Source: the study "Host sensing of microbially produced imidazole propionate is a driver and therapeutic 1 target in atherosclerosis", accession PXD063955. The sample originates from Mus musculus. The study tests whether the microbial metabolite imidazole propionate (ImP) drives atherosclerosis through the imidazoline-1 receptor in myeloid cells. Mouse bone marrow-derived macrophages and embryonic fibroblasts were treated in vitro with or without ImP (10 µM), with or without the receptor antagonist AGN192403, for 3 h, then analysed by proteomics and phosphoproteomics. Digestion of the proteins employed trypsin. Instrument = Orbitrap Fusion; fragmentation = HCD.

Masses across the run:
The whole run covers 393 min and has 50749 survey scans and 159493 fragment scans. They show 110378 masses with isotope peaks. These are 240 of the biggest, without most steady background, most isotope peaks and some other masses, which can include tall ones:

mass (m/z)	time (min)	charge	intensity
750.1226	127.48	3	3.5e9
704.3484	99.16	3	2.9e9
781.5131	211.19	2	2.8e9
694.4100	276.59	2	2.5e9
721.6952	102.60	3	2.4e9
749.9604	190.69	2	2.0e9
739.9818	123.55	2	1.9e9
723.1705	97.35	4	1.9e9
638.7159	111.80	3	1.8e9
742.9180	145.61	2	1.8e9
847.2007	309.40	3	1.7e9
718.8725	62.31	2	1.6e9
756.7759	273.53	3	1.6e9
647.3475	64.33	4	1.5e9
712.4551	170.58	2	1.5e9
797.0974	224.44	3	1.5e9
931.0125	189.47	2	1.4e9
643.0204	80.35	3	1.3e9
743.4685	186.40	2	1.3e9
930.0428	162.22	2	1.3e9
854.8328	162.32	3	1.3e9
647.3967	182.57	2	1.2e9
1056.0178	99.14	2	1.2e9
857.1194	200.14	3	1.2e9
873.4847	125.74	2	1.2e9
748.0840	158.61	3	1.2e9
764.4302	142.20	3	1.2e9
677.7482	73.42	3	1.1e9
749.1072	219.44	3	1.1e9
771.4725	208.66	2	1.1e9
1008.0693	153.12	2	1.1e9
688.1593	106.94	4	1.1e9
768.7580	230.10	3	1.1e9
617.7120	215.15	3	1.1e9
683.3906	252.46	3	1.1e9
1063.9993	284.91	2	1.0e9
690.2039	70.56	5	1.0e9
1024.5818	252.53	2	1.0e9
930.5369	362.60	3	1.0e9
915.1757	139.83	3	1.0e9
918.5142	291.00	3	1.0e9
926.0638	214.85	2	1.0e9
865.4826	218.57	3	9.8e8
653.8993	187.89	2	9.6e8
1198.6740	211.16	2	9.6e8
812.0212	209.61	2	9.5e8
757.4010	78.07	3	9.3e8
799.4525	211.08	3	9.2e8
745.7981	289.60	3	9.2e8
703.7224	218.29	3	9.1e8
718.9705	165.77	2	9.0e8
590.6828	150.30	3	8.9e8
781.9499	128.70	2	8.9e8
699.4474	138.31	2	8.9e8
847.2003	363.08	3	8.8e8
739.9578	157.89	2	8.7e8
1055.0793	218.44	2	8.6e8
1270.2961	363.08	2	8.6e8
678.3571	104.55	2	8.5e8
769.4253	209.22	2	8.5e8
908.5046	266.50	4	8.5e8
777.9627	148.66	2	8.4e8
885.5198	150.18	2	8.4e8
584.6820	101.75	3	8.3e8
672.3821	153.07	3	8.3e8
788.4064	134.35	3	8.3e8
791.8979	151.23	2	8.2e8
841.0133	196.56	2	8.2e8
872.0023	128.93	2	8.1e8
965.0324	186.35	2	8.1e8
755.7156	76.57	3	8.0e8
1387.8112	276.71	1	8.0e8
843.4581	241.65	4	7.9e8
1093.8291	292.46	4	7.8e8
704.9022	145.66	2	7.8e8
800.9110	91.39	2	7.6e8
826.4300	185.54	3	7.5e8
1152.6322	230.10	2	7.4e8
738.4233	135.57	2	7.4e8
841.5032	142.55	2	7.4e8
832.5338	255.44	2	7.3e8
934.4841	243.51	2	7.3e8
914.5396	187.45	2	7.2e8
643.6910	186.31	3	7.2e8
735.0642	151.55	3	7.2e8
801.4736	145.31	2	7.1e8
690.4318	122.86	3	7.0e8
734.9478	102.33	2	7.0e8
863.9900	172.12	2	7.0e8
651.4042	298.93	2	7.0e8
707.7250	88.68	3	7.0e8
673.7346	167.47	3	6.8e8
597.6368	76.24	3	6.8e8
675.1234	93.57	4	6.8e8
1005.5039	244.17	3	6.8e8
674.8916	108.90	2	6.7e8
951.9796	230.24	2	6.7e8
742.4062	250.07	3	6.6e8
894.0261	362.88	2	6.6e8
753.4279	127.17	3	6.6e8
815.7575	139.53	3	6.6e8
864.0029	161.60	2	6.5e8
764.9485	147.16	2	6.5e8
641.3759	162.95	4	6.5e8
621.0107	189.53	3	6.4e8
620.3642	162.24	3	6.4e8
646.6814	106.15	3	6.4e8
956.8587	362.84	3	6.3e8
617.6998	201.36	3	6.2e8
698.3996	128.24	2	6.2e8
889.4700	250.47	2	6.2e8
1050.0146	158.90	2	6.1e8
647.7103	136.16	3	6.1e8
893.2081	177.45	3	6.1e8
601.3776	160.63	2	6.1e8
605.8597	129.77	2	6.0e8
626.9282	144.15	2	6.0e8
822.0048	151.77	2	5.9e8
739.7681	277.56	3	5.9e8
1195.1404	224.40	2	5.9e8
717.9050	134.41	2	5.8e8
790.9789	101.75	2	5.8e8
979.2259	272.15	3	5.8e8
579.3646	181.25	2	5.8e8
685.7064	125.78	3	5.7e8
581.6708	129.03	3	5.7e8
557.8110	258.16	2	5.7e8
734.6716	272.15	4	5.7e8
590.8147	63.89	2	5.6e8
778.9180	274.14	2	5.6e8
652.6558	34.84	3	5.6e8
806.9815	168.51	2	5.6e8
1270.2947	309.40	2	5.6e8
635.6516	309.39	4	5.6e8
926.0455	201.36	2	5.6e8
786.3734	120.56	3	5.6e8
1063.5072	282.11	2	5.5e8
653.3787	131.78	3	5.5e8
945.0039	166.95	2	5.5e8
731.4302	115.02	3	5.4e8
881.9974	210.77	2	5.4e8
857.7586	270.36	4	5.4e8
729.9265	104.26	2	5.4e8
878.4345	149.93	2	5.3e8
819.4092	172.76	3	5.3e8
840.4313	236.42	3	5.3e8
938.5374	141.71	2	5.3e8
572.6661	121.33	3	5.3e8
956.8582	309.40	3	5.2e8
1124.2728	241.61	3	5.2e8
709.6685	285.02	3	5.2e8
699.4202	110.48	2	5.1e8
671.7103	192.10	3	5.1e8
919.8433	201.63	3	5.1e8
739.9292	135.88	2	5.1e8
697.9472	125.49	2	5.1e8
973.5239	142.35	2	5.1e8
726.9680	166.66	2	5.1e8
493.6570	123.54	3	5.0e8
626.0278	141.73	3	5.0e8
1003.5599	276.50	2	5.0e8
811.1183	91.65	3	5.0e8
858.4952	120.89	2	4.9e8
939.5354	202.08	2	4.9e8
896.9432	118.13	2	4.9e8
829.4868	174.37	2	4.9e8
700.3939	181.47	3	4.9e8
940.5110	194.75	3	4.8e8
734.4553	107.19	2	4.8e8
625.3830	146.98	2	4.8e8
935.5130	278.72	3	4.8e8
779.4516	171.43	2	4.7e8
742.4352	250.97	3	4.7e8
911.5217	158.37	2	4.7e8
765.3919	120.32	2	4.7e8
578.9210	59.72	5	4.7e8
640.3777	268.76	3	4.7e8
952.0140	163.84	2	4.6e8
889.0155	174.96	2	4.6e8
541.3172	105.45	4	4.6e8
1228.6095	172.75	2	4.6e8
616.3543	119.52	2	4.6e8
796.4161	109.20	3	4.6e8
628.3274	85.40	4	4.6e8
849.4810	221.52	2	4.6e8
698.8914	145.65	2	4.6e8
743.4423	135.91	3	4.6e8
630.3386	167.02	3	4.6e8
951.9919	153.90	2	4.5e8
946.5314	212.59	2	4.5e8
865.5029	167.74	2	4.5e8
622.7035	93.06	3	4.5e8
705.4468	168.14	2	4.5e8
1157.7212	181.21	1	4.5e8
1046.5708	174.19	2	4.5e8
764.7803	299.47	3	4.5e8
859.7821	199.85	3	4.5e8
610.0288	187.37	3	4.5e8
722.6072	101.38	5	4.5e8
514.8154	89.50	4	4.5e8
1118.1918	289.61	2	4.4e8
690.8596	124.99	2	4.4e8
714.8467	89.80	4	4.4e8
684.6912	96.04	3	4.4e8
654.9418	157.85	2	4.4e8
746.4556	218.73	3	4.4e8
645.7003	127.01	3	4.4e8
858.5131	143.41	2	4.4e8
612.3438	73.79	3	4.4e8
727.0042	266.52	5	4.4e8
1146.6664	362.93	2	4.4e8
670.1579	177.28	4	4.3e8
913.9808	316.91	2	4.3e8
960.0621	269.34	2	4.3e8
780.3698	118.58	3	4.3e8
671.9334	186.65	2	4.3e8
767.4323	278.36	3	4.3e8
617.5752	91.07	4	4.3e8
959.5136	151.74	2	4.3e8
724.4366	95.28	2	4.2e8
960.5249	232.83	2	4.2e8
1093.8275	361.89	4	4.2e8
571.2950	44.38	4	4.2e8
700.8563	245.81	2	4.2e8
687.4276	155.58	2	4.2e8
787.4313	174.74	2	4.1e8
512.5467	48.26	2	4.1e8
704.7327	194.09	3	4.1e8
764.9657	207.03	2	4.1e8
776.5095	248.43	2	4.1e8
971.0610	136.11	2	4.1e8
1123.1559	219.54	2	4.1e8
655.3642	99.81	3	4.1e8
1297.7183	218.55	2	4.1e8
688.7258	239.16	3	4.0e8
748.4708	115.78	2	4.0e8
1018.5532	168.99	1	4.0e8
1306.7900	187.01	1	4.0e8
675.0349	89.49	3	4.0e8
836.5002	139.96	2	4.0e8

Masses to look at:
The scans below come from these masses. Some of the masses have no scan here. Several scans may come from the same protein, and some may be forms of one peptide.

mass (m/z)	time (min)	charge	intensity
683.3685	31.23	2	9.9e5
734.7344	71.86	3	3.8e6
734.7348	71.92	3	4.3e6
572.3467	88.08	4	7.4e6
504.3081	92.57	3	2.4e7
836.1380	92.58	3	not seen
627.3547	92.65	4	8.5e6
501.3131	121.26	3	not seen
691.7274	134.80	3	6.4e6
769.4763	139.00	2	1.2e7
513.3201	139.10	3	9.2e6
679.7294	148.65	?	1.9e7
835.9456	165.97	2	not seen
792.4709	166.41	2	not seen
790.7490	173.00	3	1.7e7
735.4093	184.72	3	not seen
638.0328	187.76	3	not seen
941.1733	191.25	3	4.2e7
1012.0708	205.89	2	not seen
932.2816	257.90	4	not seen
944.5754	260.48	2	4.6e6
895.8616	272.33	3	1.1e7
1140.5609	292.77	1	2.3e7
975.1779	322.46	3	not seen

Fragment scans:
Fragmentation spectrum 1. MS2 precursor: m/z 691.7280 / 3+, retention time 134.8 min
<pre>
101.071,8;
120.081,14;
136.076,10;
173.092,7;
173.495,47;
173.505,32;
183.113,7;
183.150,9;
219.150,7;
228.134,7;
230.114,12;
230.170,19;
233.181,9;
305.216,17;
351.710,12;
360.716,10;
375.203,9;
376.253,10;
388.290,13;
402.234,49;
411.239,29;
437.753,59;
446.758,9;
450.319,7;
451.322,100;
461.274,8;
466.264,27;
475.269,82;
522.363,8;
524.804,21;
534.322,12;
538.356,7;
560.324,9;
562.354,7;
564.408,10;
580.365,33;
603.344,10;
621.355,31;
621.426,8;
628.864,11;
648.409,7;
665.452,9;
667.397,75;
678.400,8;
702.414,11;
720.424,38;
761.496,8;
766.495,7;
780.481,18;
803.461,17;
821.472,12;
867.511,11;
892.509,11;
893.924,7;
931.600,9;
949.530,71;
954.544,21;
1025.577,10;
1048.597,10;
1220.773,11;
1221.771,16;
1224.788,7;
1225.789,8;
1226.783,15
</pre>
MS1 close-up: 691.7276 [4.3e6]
Annotation: y1 +K[+304.2071] (451.322), y2 +E (580.365), y3 +S (667.397), y4 +L (780.481), y5 +S (867.511), y6 +S (954.544), y7 +A (1025.577), b1 +[+304.2071]-A (376.253), b3 +AS (534.322), b4 +S (621.355), b5 +V (720.424), b6 +T (821.472), b7 +A (892.509), b8 +G (949.530), b9 +V (1048.597), y2-H2O (562.354), b4-H2O (603.344), b5-H2O (702.414), b6-H2O (803.461), int TA (173.092), int AGV (228.134), int TAG (230.114), whole tag (305.216)
Interpretation: [+304.2071]-AASSVTAGVASSLSEK[+304.2071] (99%)
Source protein: Protein NEDD1 (Nedd1, P33215)

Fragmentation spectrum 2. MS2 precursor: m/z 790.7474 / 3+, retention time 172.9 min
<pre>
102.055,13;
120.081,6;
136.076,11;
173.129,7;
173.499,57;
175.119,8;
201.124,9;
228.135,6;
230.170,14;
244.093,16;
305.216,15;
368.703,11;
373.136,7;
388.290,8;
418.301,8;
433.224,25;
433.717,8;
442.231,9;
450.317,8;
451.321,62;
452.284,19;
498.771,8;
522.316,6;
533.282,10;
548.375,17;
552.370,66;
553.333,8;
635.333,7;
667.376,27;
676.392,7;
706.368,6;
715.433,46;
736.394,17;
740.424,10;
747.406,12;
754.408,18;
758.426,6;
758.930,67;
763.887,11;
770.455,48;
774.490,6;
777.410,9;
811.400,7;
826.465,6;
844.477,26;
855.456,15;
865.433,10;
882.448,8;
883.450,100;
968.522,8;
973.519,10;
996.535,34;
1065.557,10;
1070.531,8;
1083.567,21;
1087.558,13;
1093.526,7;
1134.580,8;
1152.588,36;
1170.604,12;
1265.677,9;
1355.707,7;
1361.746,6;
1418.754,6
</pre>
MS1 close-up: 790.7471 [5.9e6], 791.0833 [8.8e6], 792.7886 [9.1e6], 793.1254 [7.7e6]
Annotation: y1 +K[+304.2071] (451.321), y2 +T (552.370), y3 +Y (715.433), y4 +E (844.477), y5 +E (973.519), y6 +N (1087.558), b1 +[+304.2071]-F (452.284), b2 +T (553.333), b3 +N (667.376), b4 +S (754.408), b5 +E (883.450), b6 +L (996.535), b7 +S (1083.567), b8 +S (1170.604), y4-H2O (826.465), y6-NH3 (1070.531), y8-H2O++ (635.333), b4-H2O (736.394), b5-H2O (865.433), b7-H2O (1065.557), b8-H2O (1152.588), b9-H2O (1265.677), a5 (855.456), int LS-CO (173.129), int LS (201.124), int LN (228.135), int NE (244.093), int NEE (373.136), E immonium (102.055), F immonium (120.081), Y immonium (136.076), whole tag (305.216)
Interpretation: [+304.2071]-FTNSELSSLNEEYTK[+304.2071] (99%)
Source protein: DNA mismatch repair protein Msh2 (Msh2, P43247)

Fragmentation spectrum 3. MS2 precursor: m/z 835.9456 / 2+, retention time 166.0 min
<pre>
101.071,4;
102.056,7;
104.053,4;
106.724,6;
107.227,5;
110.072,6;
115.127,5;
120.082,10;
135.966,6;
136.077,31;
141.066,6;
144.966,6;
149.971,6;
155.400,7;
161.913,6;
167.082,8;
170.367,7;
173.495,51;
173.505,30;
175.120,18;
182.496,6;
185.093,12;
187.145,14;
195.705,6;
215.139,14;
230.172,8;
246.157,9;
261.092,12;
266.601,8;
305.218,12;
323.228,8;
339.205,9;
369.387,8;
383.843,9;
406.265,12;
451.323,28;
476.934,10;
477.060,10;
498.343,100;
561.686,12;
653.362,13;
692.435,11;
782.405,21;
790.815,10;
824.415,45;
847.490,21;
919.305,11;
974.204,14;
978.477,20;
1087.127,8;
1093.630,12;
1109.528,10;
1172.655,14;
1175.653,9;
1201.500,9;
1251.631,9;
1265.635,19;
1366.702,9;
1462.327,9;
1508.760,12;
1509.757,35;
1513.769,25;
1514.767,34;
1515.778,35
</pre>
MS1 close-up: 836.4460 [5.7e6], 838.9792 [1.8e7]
Annotation: y1 +R (175.120), y7 (824.415), y11 (1265.635), b1 +[+304.2071]-T (406.265), b5 (847.490), b7 +VF (1093.630), Q immonium (101.071), M immonium (104.053), F immonium (120.082), whole tag (305.218)
Interpretation: [+304.2071]-TIVNDVFQGSMR (90%)
Source protein: Ubiquitin carboxyl-terminal hydrolase 39 (Usp39, Q3TIX9)

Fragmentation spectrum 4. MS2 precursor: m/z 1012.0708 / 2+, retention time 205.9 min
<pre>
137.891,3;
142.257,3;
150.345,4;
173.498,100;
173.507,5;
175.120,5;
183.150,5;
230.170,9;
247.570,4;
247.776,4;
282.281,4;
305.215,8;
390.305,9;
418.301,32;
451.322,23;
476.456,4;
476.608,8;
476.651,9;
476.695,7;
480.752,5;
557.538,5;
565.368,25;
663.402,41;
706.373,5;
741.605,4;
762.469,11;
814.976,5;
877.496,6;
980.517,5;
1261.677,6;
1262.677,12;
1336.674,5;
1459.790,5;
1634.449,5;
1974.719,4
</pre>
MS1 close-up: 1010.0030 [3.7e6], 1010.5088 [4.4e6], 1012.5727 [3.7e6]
Annotation: y1 +K[+304.2071] (451.322), y3 +PD (663.402), y4 +V (762.469), y5 +D (877.496), b1 +[+304.2071]-L (418.301), b2 +F (565.368), b8 (1261.677), a1 (390.305), whole tag (305.215)
Interpretation: [+304.2071]-LFPLNQEDVPDK[+304.2071] (99%)
Source protein: Translation initiation factor eIF2B subunit alpha (Eif2b1, Q99LC8)

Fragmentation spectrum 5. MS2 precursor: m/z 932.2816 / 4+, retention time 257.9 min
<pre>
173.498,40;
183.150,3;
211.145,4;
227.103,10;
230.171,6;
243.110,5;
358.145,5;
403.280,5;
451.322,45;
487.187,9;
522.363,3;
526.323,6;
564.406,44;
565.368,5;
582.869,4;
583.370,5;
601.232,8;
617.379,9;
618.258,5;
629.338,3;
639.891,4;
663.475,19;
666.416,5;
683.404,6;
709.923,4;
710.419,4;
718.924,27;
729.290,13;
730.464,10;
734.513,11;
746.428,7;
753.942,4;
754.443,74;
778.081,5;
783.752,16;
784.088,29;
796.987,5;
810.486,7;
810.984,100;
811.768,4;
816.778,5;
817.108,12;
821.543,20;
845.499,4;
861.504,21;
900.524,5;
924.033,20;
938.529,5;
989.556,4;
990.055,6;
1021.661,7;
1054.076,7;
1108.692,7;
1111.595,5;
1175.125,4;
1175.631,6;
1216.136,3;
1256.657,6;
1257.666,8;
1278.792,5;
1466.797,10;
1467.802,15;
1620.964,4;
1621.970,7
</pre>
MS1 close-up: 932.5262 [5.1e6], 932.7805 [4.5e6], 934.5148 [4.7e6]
Annotation: y1 +K[+304.2071] (451.322), y2 +I (564.406), y3 +V (663.475), y4 +A (734.513), y5 +S (821.543), y7 +SL (1021.661), y8 +S (1108.692), y10 +AV (1278.792), y13++ +NQV (810.486), y25++ (1466.797), b4++ (526.323), b5++ +I (582.869), b6++ +N (639.891), b7++ +S (683.404), b8++ +A (718.924), b9++ +A (754.443), b10 +L (1620.964), b10++ (810.984), b12++ +PE (924.033), b13++ +M (989.556), b14++ +E (1054.076), b16++ +NQ (1175.125), b8-H2O++ (709.923), b17-NH3++ (1216.136), int LP-CO (183.150), int LP (211.145), int PE (227.103), int NQ (243.110), int PEM (358.145), int PEME (487.187), int PEMEN (601.232), int PEMENQ (729.290), b8-H2O++ iso1 (710.419), b13++ iso1 (990.055), b16++ iso1 (1175.631), b10 iso1 (1621.970)
Interpretation: [+304.2071]-K[+304.2071]GEQINSAALPEMENQVAVSSLSAVIK[+304.2071] (99%)
Source protein: DNA mismatch repair protein Msh2 (Msh2, P43247)

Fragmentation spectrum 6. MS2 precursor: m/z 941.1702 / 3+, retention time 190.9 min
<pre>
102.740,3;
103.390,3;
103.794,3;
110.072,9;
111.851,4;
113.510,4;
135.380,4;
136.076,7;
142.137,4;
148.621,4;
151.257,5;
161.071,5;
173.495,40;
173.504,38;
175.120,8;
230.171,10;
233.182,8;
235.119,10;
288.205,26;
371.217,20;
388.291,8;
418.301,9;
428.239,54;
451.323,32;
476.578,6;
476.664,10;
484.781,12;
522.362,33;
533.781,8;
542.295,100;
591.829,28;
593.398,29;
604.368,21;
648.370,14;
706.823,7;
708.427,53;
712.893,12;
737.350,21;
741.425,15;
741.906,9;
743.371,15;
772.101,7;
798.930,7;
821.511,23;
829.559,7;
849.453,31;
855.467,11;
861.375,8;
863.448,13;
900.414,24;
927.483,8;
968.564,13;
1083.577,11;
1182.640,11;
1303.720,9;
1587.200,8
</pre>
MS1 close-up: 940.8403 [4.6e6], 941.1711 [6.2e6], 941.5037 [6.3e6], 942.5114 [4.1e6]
Annotation: y1 +K[+304.2071] (451.323), y14++ (927.483), b1 +[+304.2071]-L (418.301), b3 +GE (604.368), b4 +H (741.425), b4++ (371.217), b5 +N (855.467), b5++ (428.239), b6++ +I (484.781), b7 +D (1083.577), b7++ (542.295), b8 +V (1182.640), b8++ (591.829), b9++ +L (648.370), b10++ +E (712.893), b7-NH3++ (533.781), H immonium (110.072)
Interpretation: [+304.2071]-LGEHNIDVLEGGEQFIDAEK[+304.2071] (98%)
Source protein: RIKEN cDNA 1810009J06 gene (1810009J06Rik, Q9CPN7)

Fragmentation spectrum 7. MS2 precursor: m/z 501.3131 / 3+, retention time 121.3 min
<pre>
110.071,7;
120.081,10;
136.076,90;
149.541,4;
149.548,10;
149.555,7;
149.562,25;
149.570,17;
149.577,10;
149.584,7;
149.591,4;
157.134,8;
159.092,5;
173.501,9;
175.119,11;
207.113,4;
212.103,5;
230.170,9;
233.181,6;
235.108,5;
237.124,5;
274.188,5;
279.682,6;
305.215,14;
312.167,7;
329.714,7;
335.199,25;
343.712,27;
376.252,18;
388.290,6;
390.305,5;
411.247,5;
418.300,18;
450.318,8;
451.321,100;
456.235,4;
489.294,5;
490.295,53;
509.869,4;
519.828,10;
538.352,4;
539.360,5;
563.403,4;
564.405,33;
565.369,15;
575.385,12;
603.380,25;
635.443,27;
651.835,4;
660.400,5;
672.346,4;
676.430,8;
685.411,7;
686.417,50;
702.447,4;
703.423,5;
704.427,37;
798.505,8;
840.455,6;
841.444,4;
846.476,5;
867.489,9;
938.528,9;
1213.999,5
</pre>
Annotation: y1 +K[+304.2071] (451.321), y2 +I (564.405), y3 +A (635.443), y4 +Y (798.505), b1 +[+304.2071]-A (376.252), b2 +N (490.295), b3 +L (603.380), b4 +T (704.427), b5 +Y (867.489), b6 +A (938.528), b4-H2O (686.417), a3 (575.385), a4 (676.430), int YA-CO (207.113), int YA (235.108), Y immonium (136.076), whole tag (305.215)
Interpretation: [+304.2071]-ANLTYAIK[+304.2071] (99%)
Source protein: Translation initiation factor eIF2B subunit alpha (Eif2b1, Q99LC8)

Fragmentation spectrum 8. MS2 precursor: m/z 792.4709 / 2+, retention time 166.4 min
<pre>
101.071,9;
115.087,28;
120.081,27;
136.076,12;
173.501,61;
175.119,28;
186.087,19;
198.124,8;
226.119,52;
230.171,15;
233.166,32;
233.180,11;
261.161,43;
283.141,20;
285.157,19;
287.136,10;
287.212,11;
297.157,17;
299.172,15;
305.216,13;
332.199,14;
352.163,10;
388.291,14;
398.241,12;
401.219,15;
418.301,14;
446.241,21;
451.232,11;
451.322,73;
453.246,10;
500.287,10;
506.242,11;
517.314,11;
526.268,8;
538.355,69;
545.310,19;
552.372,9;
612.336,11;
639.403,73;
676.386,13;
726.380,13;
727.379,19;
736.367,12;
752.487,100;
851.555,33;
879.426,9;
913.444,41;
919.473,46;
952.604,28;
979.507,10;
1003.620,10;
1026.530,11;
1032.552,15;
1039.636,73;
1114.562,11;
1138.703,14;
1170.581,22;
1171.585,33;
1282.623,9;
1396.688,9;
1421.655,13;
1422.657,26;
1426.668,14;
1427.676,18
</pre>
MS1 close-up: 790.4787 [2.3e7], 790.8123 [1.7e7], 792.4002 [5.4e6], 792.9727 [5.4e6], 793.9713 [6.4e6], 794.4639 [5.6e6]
Annotation: y1 +K[+304.2071] (451.322), y2 +S (538.355), y3 +T (639.403), y4 +L (752.487), y5 +V (851.555), y6 +T (952.604), y7 +S (1039.636), y8 +V (1138.703), b2 +FL (261.161), b3 +A (332.199), b4 +N (446.241), b5 +V (545.310), a2 (233.166), a5 (517.314), int AN (186.087), int ANV (285.157), int LAN (299.172), int LANV (398.241), F immonium (120.081), whole tag (305.216)
Interpretation: FLANVSTVLTSK[+304.2071] (99%)
Source protein: Hemoglobin subunit alpha (HBA, P01966, Bos taurus) (or a close relative), a common contaminant

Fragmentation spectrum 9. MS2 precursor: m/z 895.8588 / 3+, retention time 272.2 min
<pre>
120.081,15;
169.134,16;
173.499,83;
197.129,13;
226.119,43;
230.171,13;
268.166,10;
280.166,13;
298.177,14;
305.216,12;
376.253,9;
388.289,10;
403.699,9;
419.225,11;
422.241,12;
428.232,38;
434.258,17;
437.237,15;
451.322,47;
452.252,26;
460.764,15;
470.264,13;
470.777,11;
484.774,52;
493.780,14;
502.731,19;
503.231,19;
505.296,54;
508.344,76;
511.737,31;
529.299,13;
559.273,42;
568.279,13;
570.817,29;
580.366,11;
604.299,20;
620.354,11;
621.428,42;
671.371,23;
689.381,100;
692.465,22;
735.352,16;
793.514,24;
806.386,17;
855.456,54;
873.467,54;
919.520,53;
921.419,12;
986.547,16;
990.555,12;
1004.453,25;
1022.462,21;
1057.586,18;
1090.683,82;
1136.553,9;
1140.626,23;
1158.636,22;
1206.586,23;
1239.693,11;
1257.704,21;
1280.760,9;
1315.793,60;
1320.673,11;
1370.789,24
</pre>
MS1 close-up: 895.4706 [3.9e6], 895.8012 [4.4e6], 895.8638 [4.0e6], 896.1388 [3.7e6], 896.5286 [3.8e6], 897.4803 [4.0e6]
Annotation: y1 +K[+304.2071] (451.322), y2 +G (508.344), y3 +L (621.428), y4 +A (692.465), y5 +T (793.514), y8 +PVT (1090.683), y10 +PQ (1315.793), b1 +[+304.2071]-E (434.258), b2 +A (505.296), b4 +PS (689.381), b6 +PS (873.467), b7 +I (986.547), b8 +A (1057.586), b9 +T (1158.636), b10 +V (1257.704), b11 +L (1370.789), b4-H2O (671.371), b6-H2O (855.456), b9-H2O (1140.626), b10-H2O (1239.693), int PV-CO (169.134), int PV (197.129), int PQ (226.119), int PSI-H2O (280.166), int PSI (298.177), int PQPV (422.241), int PSIAT (470.264), whole tag (305.216)
Interpretation: [+304.2071]-EAPSPSIATVLPQPVTTALGK[+304.2071] (99%)
Source protein: Protein NEDD1 (Nedd1, P33215)

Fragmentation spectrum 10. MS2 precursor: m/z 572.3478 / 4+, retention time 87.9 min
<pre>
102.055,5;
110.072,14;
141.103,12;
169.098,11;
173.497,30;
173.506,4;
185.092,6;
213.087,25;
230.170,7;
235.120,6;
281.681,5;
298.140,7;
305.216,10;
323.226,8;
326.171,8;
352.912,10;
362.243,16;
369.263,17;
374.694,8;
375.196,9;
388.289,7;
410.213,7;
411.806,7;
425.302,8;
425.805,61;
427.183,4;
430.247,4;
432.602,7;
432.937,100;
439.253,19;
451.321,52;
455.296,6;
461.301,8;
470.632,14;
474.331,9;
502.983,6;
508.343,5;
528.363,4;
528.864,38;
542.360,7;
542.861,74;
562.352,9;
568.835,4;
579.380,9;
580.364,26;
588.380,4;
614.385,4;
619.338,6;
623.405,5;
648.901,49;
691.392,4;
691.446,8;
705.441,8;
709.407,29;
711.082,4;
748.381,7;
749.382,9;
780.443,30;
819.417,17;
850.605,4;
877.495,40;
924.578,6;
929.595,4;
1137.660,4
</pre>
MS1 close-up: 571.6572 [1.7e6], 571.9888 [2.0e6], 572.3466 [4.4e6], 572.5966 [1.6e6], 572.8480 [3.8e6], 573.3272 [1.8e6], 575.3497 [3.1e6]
Annotation: y1 +K[+304.2071] (451.321), y2 +E (580.364), y3 +E (709.407), y4 +A (780.443), y5 +P (877.495), y5++ (439.253), b1++ +[+304.2071]-K[+304.2071] (369.263), b2 +L (850.605), b2++ (425.805), b3++ +P (474.331), b4++ +H (542.861), b4+++ (362.243), b6++ +PD (648.901), b6+++ (432.937), b7++ +L (705.441), b7+++ (470.632), b8+++ +P (502.983), y2-H2O (562.352), y2-H2O++ (281.681), y3-H2O (691.392), y5-H2O++ (430.247), int PA-CO (141.103), int PA (169.098), int PD-CO (185.092), int PD (213.087), int PH (235.120), int PAE (298.140), int PDL (326.171), int PAEE (427.183), E immonium (102.055), H immonium (110.072), whole tag (305.216)
Interpretation: [+304.2071]-K[+304.2071]LPHPDLPAEEK[+304.2071] (99%)
Source protein: Ubiquitin carboxyl-terminal hydrolase 39 (Usp39, Q3TIX9)

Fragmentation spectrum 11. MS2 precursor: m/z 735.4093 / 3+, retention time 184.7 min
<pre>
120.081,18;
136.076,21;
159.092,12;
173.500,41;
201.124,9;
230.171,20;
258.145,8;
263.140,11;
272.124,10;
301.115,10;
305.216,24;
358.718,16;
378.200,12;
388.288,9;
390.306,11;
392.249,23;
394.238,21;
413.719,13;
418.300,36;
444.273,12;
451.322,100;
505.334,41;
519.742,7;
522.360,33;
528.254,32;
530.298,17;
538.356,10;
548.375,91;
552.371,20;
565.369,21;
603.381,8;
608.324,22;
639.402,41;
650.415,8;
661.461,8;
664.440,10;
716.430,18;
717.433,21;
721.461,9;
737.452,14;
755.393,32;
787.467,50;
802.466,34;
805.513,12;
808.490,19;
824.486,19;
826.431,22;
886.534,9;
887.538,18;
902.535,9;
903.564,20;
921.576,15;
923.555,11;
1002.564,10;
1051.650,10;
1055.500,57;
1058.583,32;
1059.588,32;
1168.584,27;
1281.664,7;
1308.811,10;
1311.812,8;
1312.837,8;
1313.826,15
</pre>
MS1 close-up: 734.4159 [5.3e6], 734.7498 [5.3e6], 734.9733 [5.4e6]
Annotation: y1 +K[+304.2071] (451.322), b5 (716.430), b6 +A (787.467), b9 +AAE (1058.583), whole tag (305.216), b9 iso1 (1059.588)
Interpretation: [+304.2071]-GSVPAAAAESPSMHRK[+304.2071] (90%)
Source protein: Protein piccolo (Pclo, Q9QYX7)
Further peaks fit a co-eluting peptide: [+304.2071]-LFVGSIPK[+304.2071], 2+, precursor 734.97. Ions: y2 (548.375), b2 (565.369), y3 (661.461), b3 (664.440), b4 (721.461), y5 (805.513), b5 (808.490), b6 (921.576), y7 (1051.650)

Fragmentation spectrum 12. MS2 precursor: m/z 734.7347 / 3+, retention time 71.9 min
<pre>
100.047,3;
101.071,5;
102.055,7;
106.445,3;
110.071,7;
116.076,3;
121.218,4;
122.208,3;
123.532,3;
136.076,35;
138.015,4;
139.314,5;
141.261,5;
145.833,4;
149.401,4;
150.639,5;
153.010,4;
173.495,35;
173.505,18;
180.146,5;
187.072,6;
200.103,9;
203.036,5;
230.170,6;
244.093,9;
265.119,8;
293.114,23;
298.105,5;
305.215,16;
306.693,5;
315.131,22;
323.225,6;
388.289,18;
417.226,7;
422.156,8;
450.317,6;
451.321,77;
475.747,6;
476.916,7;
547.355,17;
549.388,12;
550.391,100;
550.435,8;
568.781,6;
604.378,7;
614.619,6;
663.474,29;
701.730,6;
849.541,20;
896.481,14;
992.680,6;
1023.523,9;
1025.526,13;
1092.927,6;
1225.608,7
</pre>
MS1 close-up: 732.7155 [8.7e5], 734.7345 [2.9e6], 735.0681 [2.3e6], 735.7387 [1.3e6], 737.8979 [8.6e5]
Annotation: y1 +K[+304.2071] (451.321), y2 +V (550.391), y3 +I (663.474), y5 +DA (849.541), b2 +NK[+304.2071] (547.355), b3 +G (604.378), b5 +EY (896.481), b6 +E (1025.526), b8 +EA (1225.608), b7-H2O++ (568.781), int GE (187.072), int AQ (200.103), int QD (244.093), int EY-CO (265.119), int EY (293.114), int AQD (315.131), int EYE (422.156), Q immonium (101.071), E immonium (102.055), Y immonium (136.076), whole tag (305.215)
Interpretation: NK[+304.2071]GEYEEAQDAIVK[+304.2071] (99%)
Source protein: DNA mismatch repair protein Msh2 (Msh2, P43247)

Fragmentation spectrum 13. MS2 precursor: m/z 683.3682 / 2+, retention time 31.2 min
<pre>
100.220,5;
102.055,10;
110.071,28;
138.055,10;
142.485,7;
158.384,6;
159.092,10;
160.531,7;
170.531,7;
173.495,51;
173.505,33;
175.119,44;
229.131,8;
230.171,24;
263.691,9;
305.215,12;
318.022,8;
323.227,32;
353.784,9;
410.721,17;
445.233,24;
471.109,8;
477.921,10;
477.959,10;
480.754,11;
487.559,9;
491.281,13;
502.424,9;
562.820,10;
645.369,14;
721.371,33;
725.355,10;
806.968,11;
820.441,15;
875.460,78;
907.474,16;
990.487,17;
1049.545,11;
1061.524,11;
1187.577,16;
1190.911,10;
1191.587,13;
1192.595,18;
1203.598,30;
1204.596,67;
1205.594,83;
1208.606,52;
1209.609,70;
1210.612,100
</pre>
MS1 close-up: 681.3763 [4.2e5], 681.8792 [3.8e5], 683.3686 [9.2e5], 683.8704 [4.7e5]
Annotation: y1 +R (175.119), y7 (645.369), y9 +TE (875.460), y10 +D (990.487), b2 +[+304.2071]-AD (491.281), b4 +TE (721.371), b5 +V (820.441), b6 +S (907.474), b8 +AA (1049.545), y2-NH3 (229.131), E immonium (102.055), whole tag (305.215)
Interpretation: [+304.2071]-ADTEVSAAAAR (99%)
Source protein: Melanoma-associated antigen D1 (Maged1, Q9QYH6)

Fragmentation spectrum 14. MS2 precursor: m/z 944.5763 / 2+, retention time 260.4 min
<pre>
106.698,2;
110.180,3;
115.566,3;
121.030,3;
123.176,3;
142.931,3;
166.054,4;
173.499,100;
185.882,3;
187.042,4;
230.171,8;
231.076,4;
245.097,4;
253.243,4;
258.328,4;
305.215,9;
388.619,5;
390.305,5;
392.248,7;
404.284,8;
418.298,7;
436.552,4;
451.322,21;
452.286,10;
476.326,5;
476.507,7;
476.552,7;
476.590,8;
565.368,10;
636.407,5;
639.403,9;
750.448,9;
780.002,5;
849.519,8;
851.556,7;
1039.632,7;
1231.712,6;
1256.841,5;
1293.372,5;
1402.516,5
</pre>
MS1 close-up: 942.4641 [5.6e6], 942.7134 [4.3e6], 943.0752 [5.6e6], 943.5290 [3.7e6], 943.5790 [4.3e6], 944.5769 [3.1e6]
Compared with scan 8, this peptide measures about 304.21 Da heavier. Shared peaks include scan 8's y1, y3, y5 and y7. Shifted by that mass: that scan's b2 to 565.368, b3 to 636.407, b4 to 750.448, b5 to 849.519.
Annotation: y1 +K[+304.2071] (451.322), y3 +TS (639.403), y5 +VL (851.556), y7 +ST (1039.632), b1 +[+304.2071]-F (452.286), b2 +L (565.368), b3 +A (636.407), b4 +N (750.448), b5 +V (849.519), whole tag (305.215)
Interpretation: [+304.2071]-FLANVSTVLTSK[+304.2071] (99%)
Source protein: Hemoglobin subunit alpha (HBA, P01966, Bos taurus) (or a close relative), a common contaminant

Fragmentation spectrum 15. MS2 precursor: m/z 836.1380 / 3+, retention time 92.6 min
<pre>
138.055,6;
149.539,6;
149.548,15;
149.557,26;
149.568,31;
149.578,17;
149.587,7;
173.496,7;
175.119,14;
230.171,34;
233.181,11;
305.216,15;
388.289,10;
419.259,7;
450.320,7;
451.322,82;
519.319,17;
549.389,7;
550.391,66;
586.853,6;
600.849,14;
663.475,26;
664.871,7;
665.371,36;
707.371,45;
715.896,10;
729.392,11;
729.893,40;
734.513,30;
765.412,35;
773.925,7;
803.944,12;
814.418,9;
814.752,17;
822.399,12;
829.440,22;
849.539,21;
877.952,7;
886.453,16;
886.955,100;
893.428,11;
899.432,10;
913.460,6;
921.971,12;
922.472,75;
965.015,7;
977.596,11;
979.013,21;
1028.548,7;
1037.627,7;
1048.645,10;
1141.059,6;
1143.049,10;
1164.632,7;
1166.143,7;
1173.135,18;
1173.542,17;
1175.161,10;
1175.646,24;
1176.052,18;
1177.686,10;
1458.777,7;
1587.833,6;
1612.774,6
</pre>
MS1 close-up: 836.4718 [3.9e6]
Against scan 12, the neutral mass is about 304.21 Da heavier. Recurring here: scan 12's y1, y2, y3 and y5.
Annotation: y1 +K[+304.2071] (451.322), y2 +V (550.391), y3 +I (663.475), y4 +A (734.513), y5 +D (849.539), y6 +Q (977.596), y7 +A (1048.645), y8 +E (1177.686), b1 +[+304.2071]-N (419.259), b4 +K[+304.2071]GE (1037.627), b4++ (519.319), b5++ +Y (600.849), b6++ +E (665.371), b7 +E (1458.777), b7++ (729.893), b8++ +A (765.412), b9++ +Q (829.440), b10++ +D (886.955), b11++ +A (922.472), b12++ +I (979.013), b13++ +V (1028.548), b10-H2O++ (877.952), b11-H2O++ (913.460), whole tag (305.216)
Interpretation: [+304.2071]-NK[+304.2071]GEYEEAQDAIVK[+304.2071] (99%)
Source protein: DNA mismatch repair protein Msh2 (Msh2, P43247)

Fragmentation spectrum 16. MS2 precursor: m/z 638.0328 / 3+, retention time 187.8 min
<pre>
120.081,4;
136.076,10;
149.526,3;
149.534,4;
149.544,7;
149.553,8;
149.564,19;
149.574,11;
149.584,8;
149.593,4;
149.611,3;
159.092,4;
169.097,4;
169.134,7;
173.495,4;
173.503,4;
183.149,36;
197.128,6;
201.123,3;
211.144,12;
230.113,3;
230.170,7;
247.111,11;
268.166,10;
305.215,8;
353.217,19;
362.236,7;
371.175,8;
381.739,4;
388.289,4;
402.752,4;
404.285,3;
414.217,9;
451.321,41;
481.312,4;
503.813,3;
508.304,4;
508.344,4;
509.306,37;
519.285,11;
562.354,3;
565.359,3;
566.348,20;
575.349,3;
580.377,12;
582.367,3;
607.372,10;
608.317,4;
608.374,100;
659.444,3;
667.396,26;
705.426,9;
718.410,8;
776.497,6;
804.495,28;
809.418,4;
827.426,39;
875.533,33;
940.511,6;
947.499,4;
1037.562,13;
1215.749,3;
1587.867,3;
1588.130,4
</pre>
Annotation: y1 +K[+304.2071] (451.321), y2 +D (566.348), y3 +T (667.396), y4 +C[+57.0215] (827.426), y4++ (414.217), y5 +I (940.511), y6 +P (1037.562), y6++ (519.285), b1 +[+304.2071]-G (362.236), b2 +F (509.306), b3 +V (608.374), b4 +P (705.426), b5 +V (804.495), b6 +A (875.533), y4-H2O (809.418), a2 (481.312), a3 (580.377), a5 (776.497), int AP (169.097), int VP-CO (169.134), int PI-CO (183.149), int VP (197.128), int PI (211.144), int PVA (268.166), int PIC[+57.0215] (371.175), F immonium (120.081), whole tag (305.215)
Interpretation: [+304.2071]-GFVPVAPIC[+57.0215]TDK[+304.2071] (99%)
Source protein: Putative protein-lysine deacylase ABHD14B (Abhd14b, Q8VCR7)

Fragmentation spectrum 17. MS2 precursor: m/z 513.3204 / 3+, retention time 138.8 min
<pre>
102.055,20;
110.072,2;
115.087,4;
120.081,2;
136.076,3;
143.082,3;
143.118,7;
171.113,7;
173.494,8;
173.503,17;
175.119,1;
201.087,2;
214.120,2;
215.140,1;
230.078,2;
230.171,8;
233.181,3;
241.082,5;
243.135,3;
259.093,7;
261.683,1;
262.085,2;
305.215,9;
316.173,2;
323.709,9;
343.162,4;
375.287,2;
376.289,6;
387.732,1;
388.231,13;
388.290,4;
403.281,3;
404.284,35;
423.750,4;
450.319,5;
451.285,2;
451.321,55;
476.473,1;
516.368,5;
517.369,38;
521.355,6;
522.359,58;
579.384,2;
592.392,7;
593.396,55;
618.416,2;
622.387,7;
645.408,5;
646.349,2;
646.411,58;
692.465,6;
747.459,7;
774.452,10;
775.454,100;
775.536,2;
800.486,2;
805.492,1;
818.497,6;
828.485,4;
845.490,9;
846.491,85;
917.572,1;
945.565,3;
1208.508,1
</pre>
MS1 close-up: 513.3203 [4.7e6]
Annotation: y1 +K[+304.2071] (451.321), y2 +A (522.359), y2++ (261.683), y3 +A (593.396), y4 +V (692.465), b1 +[+304.2071]-V (404.284), b2 +L (517.369), b3 +E (646.411), b4 +E (775.454), b5 +A (846.491), b6 +V (945.565), b5-H2O (828.485), a1 (376.289), a3 (618.416), a4 (747.459), a5 (818.497), a6 (917.572), int AA-CO (115.087), int AA (143.082), int AV-CO (143.118), int AV (171.113), int EA (201.087), int LE-CO (215.140), int EE-H2O (241.082), int LE (243.135), int EE (259.093), E immonium (102.055), whole tag (305.215)
Interpretation: [+304.2071]-VLEEAVAAK[+304.2071] (99%)
Source protein: Translation initiation factor eIF2B subunit alpha (Eif2b1, Q99LC8)

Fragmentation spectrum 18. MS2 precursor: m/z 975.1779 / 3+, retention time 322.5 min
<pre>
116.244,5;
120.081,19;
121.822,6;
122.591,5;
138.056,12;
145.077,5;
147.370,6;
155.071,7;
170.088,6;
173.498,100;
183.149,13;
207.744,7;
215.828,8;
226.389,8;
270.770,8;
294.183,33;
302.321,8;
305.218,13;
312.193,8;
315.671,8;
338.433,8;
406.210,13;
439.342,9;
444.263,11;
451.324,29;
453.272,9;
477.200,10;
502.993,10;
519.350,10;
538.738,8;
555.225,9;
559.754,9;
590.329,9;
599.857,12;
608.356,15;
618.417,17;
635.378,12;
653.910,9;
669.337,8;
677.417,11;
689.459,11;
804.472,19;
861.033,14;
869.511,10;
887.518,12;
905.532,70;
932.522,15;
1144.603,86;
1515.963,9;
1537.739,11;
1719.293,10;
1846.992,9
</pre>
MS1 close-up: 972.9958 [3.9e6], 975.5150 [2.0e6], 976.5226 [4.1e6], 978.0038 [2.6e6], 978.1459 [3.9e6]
Annotation: y4 (406.210), y6 +AI (590.329), y10 (932.522), y12 +PD (1144.603), y15 +DFM (1537.739), b2 +[+304.2071]-TL (519.350), b3 +V (618.417), b4 +A (689.459), b6 +DT (905.532), b6-H2O (887.518), int TPL-H2O (294.183), int TPL (312.193), F immonium (120.081), whole tag (305.218)
Interpretation: [+304.2071]-TLVADTPLTAVDFMPDGATLAIGSSR (90%)
Source protein: Protein NEDD1 (Nedd1, P33215)

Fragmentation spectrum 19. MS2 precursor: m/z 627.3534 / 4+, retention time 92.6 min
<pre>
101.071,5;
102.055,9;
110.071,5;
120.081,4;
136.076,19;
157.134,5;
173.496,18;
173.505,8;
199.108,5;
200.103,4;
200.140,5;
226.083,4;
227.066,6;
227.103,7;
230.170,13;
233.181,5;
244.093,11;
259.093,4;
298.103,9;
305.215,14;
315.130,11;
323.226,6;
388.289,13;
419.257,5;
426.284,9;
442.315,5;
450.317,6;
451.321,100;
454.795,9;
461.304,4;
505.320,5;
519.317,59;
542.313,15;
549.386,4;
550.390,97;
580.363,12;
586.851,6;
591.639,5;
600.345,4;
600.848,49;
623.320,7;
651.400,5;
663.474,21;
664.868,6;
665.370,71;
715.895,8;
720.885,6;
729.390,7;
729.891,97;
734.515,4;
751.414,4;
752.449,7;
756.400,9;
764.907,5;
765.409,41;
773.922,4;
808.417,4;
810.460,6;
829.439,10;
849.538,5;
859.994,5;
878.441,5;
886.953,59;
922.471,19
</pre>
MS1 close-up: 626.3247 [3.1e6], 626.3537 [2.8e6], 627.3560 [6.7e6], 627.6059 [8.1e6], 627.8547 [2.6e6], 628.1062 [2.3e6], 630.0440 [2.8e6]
The same neutral mass as scan 15, in a different charge state and at about the same time. Shared peaks include that scan's b9++, b10++, b11++, y1, y2, y3, y4 and y5.
Annotation: y1 +K[+304.2071] (451.321), y2 +V (550.390), y3 +I (663.474), y4 +A (734.515), y5 +D (849.538), b1 +[+304.2071]-N (419.257), b2++ +K[+304.2071] (426.284), b3++ +G (454.795), b4++ +E (519.317), b5++ +Y (600.848), b6++ +E (665.370), b7++ +E (729.891), b8++ +A (765.409), b9++ +Q (829.439), b10++ +D (886.953), b11++ +A (922.471), b7-H2O++ (720.885), b8-H2O++ (756.400), b10-NH3++ (878.441), int AQ (200.103), int QD (244.093), int EE (259.093), int AQD (315.130), Q immonium (101.071), E immonium (102.055), Y immonium (136.076), whole tag (305.215)
Interpretation: [+304.2071]-NK[+304.2071]GEYEEAQDAIVK[+304.2071] (99%)
Source protein: DNA mismatch repair protein Msh2 (Msh2, P43247)

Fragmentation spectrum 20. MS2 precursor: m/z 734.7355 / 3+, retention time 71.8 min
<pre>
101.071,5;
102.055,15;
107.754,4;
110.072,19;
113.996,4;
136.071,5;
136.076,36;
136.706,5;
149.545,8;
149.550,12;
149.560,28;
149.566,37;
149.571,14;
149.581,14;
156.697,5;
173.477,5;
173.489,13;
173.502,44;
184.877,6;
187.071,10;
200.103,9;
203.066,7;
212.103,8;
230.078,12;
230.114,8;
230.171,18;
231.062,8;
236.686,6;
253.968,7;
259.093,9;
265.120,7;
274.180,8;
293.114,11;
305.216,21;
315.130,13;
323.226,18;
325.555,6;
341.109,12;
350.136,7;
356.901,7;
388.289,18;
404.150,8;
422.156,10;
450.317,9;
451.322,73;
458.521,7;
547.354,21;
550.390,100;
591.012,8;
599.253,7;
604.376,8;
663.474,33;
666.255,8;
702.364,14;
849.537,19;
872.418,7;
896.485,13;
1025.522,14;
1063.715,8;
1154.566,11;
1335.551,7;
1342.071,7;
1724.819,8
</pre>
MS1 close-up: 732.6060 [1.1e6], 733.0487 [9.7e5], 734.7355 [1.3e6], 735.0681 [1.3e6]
The same precursor as scan 12 and at about the same time. The peaks in common include scan 12's b2, b3, b5, b6, y1, y2, y3 and y5.
Annotation: y1 +K[+304.2071] (451.322), y2 +V (550.390), y3 +I (663.474), y5 +DA (849.537), b2 +NK[+304.2071] (547.354), b2++ (274.180), b3 +G (604.376), b5 +EY (896.485), b6 +E (1025.522), b7 +E (1154.566), int AQD (315.130), int GEY (350.136), int EYE (422.156), Q immonium (101.071), E immonium (102.055), Y immonium (136.076), whole tag (305.216)
Interpretation: NK[+304.2071]GEYEEAQDAIVK[+304.2071] (99%)
Source protein: DNA mismatch repair protein Msh2 (Msh2, P43247)

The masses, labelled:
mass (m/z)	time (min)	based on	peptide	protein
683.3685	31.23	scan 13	[+304.2071]-ADTEVSAAAAR	Maged1
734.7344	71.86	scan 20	NK[+304.2071]GEYEEAQDAIVK[+304.2071]	Msh2
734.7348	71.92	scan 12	NK[+304.2071]GEYEEAQDAIVK[+304.2071]	Msh2
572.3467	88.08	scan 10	[+304.2071]-K[+304.2071]LPHPDLPAEEK[+304.2071]	Usp39
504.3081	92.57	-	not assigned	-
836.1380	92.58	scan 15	[+304.2071]-NK[+304.2071]GEYEEAQDAIVK[+304.2071]	Msh2
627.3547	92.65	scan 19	[+304.2071]-NK[+304.2071]GEYEEAQDAIVK[+304.2071]	Msh2
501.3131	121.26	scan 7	[+304.2071]-ANLTYAIK[+304.2071]	Eif2b1
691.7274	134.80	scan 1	[+304.2071]-AASSVTAGVASSLSEK[+304.2071]	Nedd1
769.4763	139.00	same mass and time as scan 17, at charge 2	[+304.2071]-VLEEAVAAK[+304.2071]	Eif2b1
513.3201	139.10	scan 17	[+304.2071]-VLEEAVAAK[+304.2071]	Eif2b1
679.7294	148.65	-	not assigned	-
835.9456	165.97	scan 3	[+304.2071]-TIVNDVFQGSMR	Usp39
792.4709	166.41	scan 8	FLANVSTVLTSK[+304.2071]	HBA of Bos taurus (or a close relative), a contaminant
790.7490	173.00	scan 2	[+304.2071]-FTNSELSSLNEEYTK[+304.2071]	Msh2
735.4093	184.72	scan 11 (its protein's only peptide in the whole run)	[+304.2071]-GSVPAAAAESPSMHRK[+304.2071]	Pclo (rests on one peptide)
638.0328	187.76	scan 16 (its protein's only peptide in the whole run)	[+304.2071]-GFVPVAPIC[+57.0215]TDK[+304.2071]	Abhd14b (rests on one peptide)
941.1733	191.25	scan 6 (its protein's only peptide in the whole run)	[+304.2071]-LGEHNIDVLEGGEQFIDAEK[+304.2071]	RIKEN cDNA 1810009J06 gene (Q9CPN7) (rests on one peptide)
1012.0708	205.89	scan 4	[+304.2071]-LFPLNQEDVPDK[+304.2071]	Eif2b1
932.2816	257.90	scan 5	[+304.2071]-K[+304.2071]GEQINSAALPEMENQVAVSSLSAVIK[+304.2071]	Msh2
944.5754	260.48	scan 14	[+304.2071]-FLANVSTVLTSK[+304.2071]	HBA of Bos taurus (or a close relative), a contaminant
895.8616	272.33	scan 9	[+304.2071]-EAPSPSIATVLPQPVTTALGK[+304.2071]	Nedd1
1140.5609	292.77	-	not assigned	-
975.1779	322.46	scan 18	[+304.2071]-TLVADTPLTAVDFMPDGATLAIGSSR	Nedd1

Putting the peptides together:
- Scans 1, 9 and 18: 3 peptides of Protein NEDD1 (Nedd1, P33215). These scans cover residues 244-269, 343-363 and 555-570 of its 660 residues.
- Scans 2, 5, 12, 15, 19 and 20: 3 peptides of DNA mismatch repair protein Msh2 (Msh2, P43247). These scans cover residues 249-275 and 551-579 of its 935 residues.
- Scans 3 and 10: 2 peptides of Ubiquitin carboxyl-terminal hydrolase 39 (Usp39, Q3TIX9). These scans cover residues 342-353 and 358-369 of its 564 residues.
- Scans 4, 7 and 17: 3 peptides of Translation initiation factor eIF2B subunit alpha (Eif2b1, Q99LC8). These scans cover residues 47-54, 137-145 and 238-249 of its 305 residues.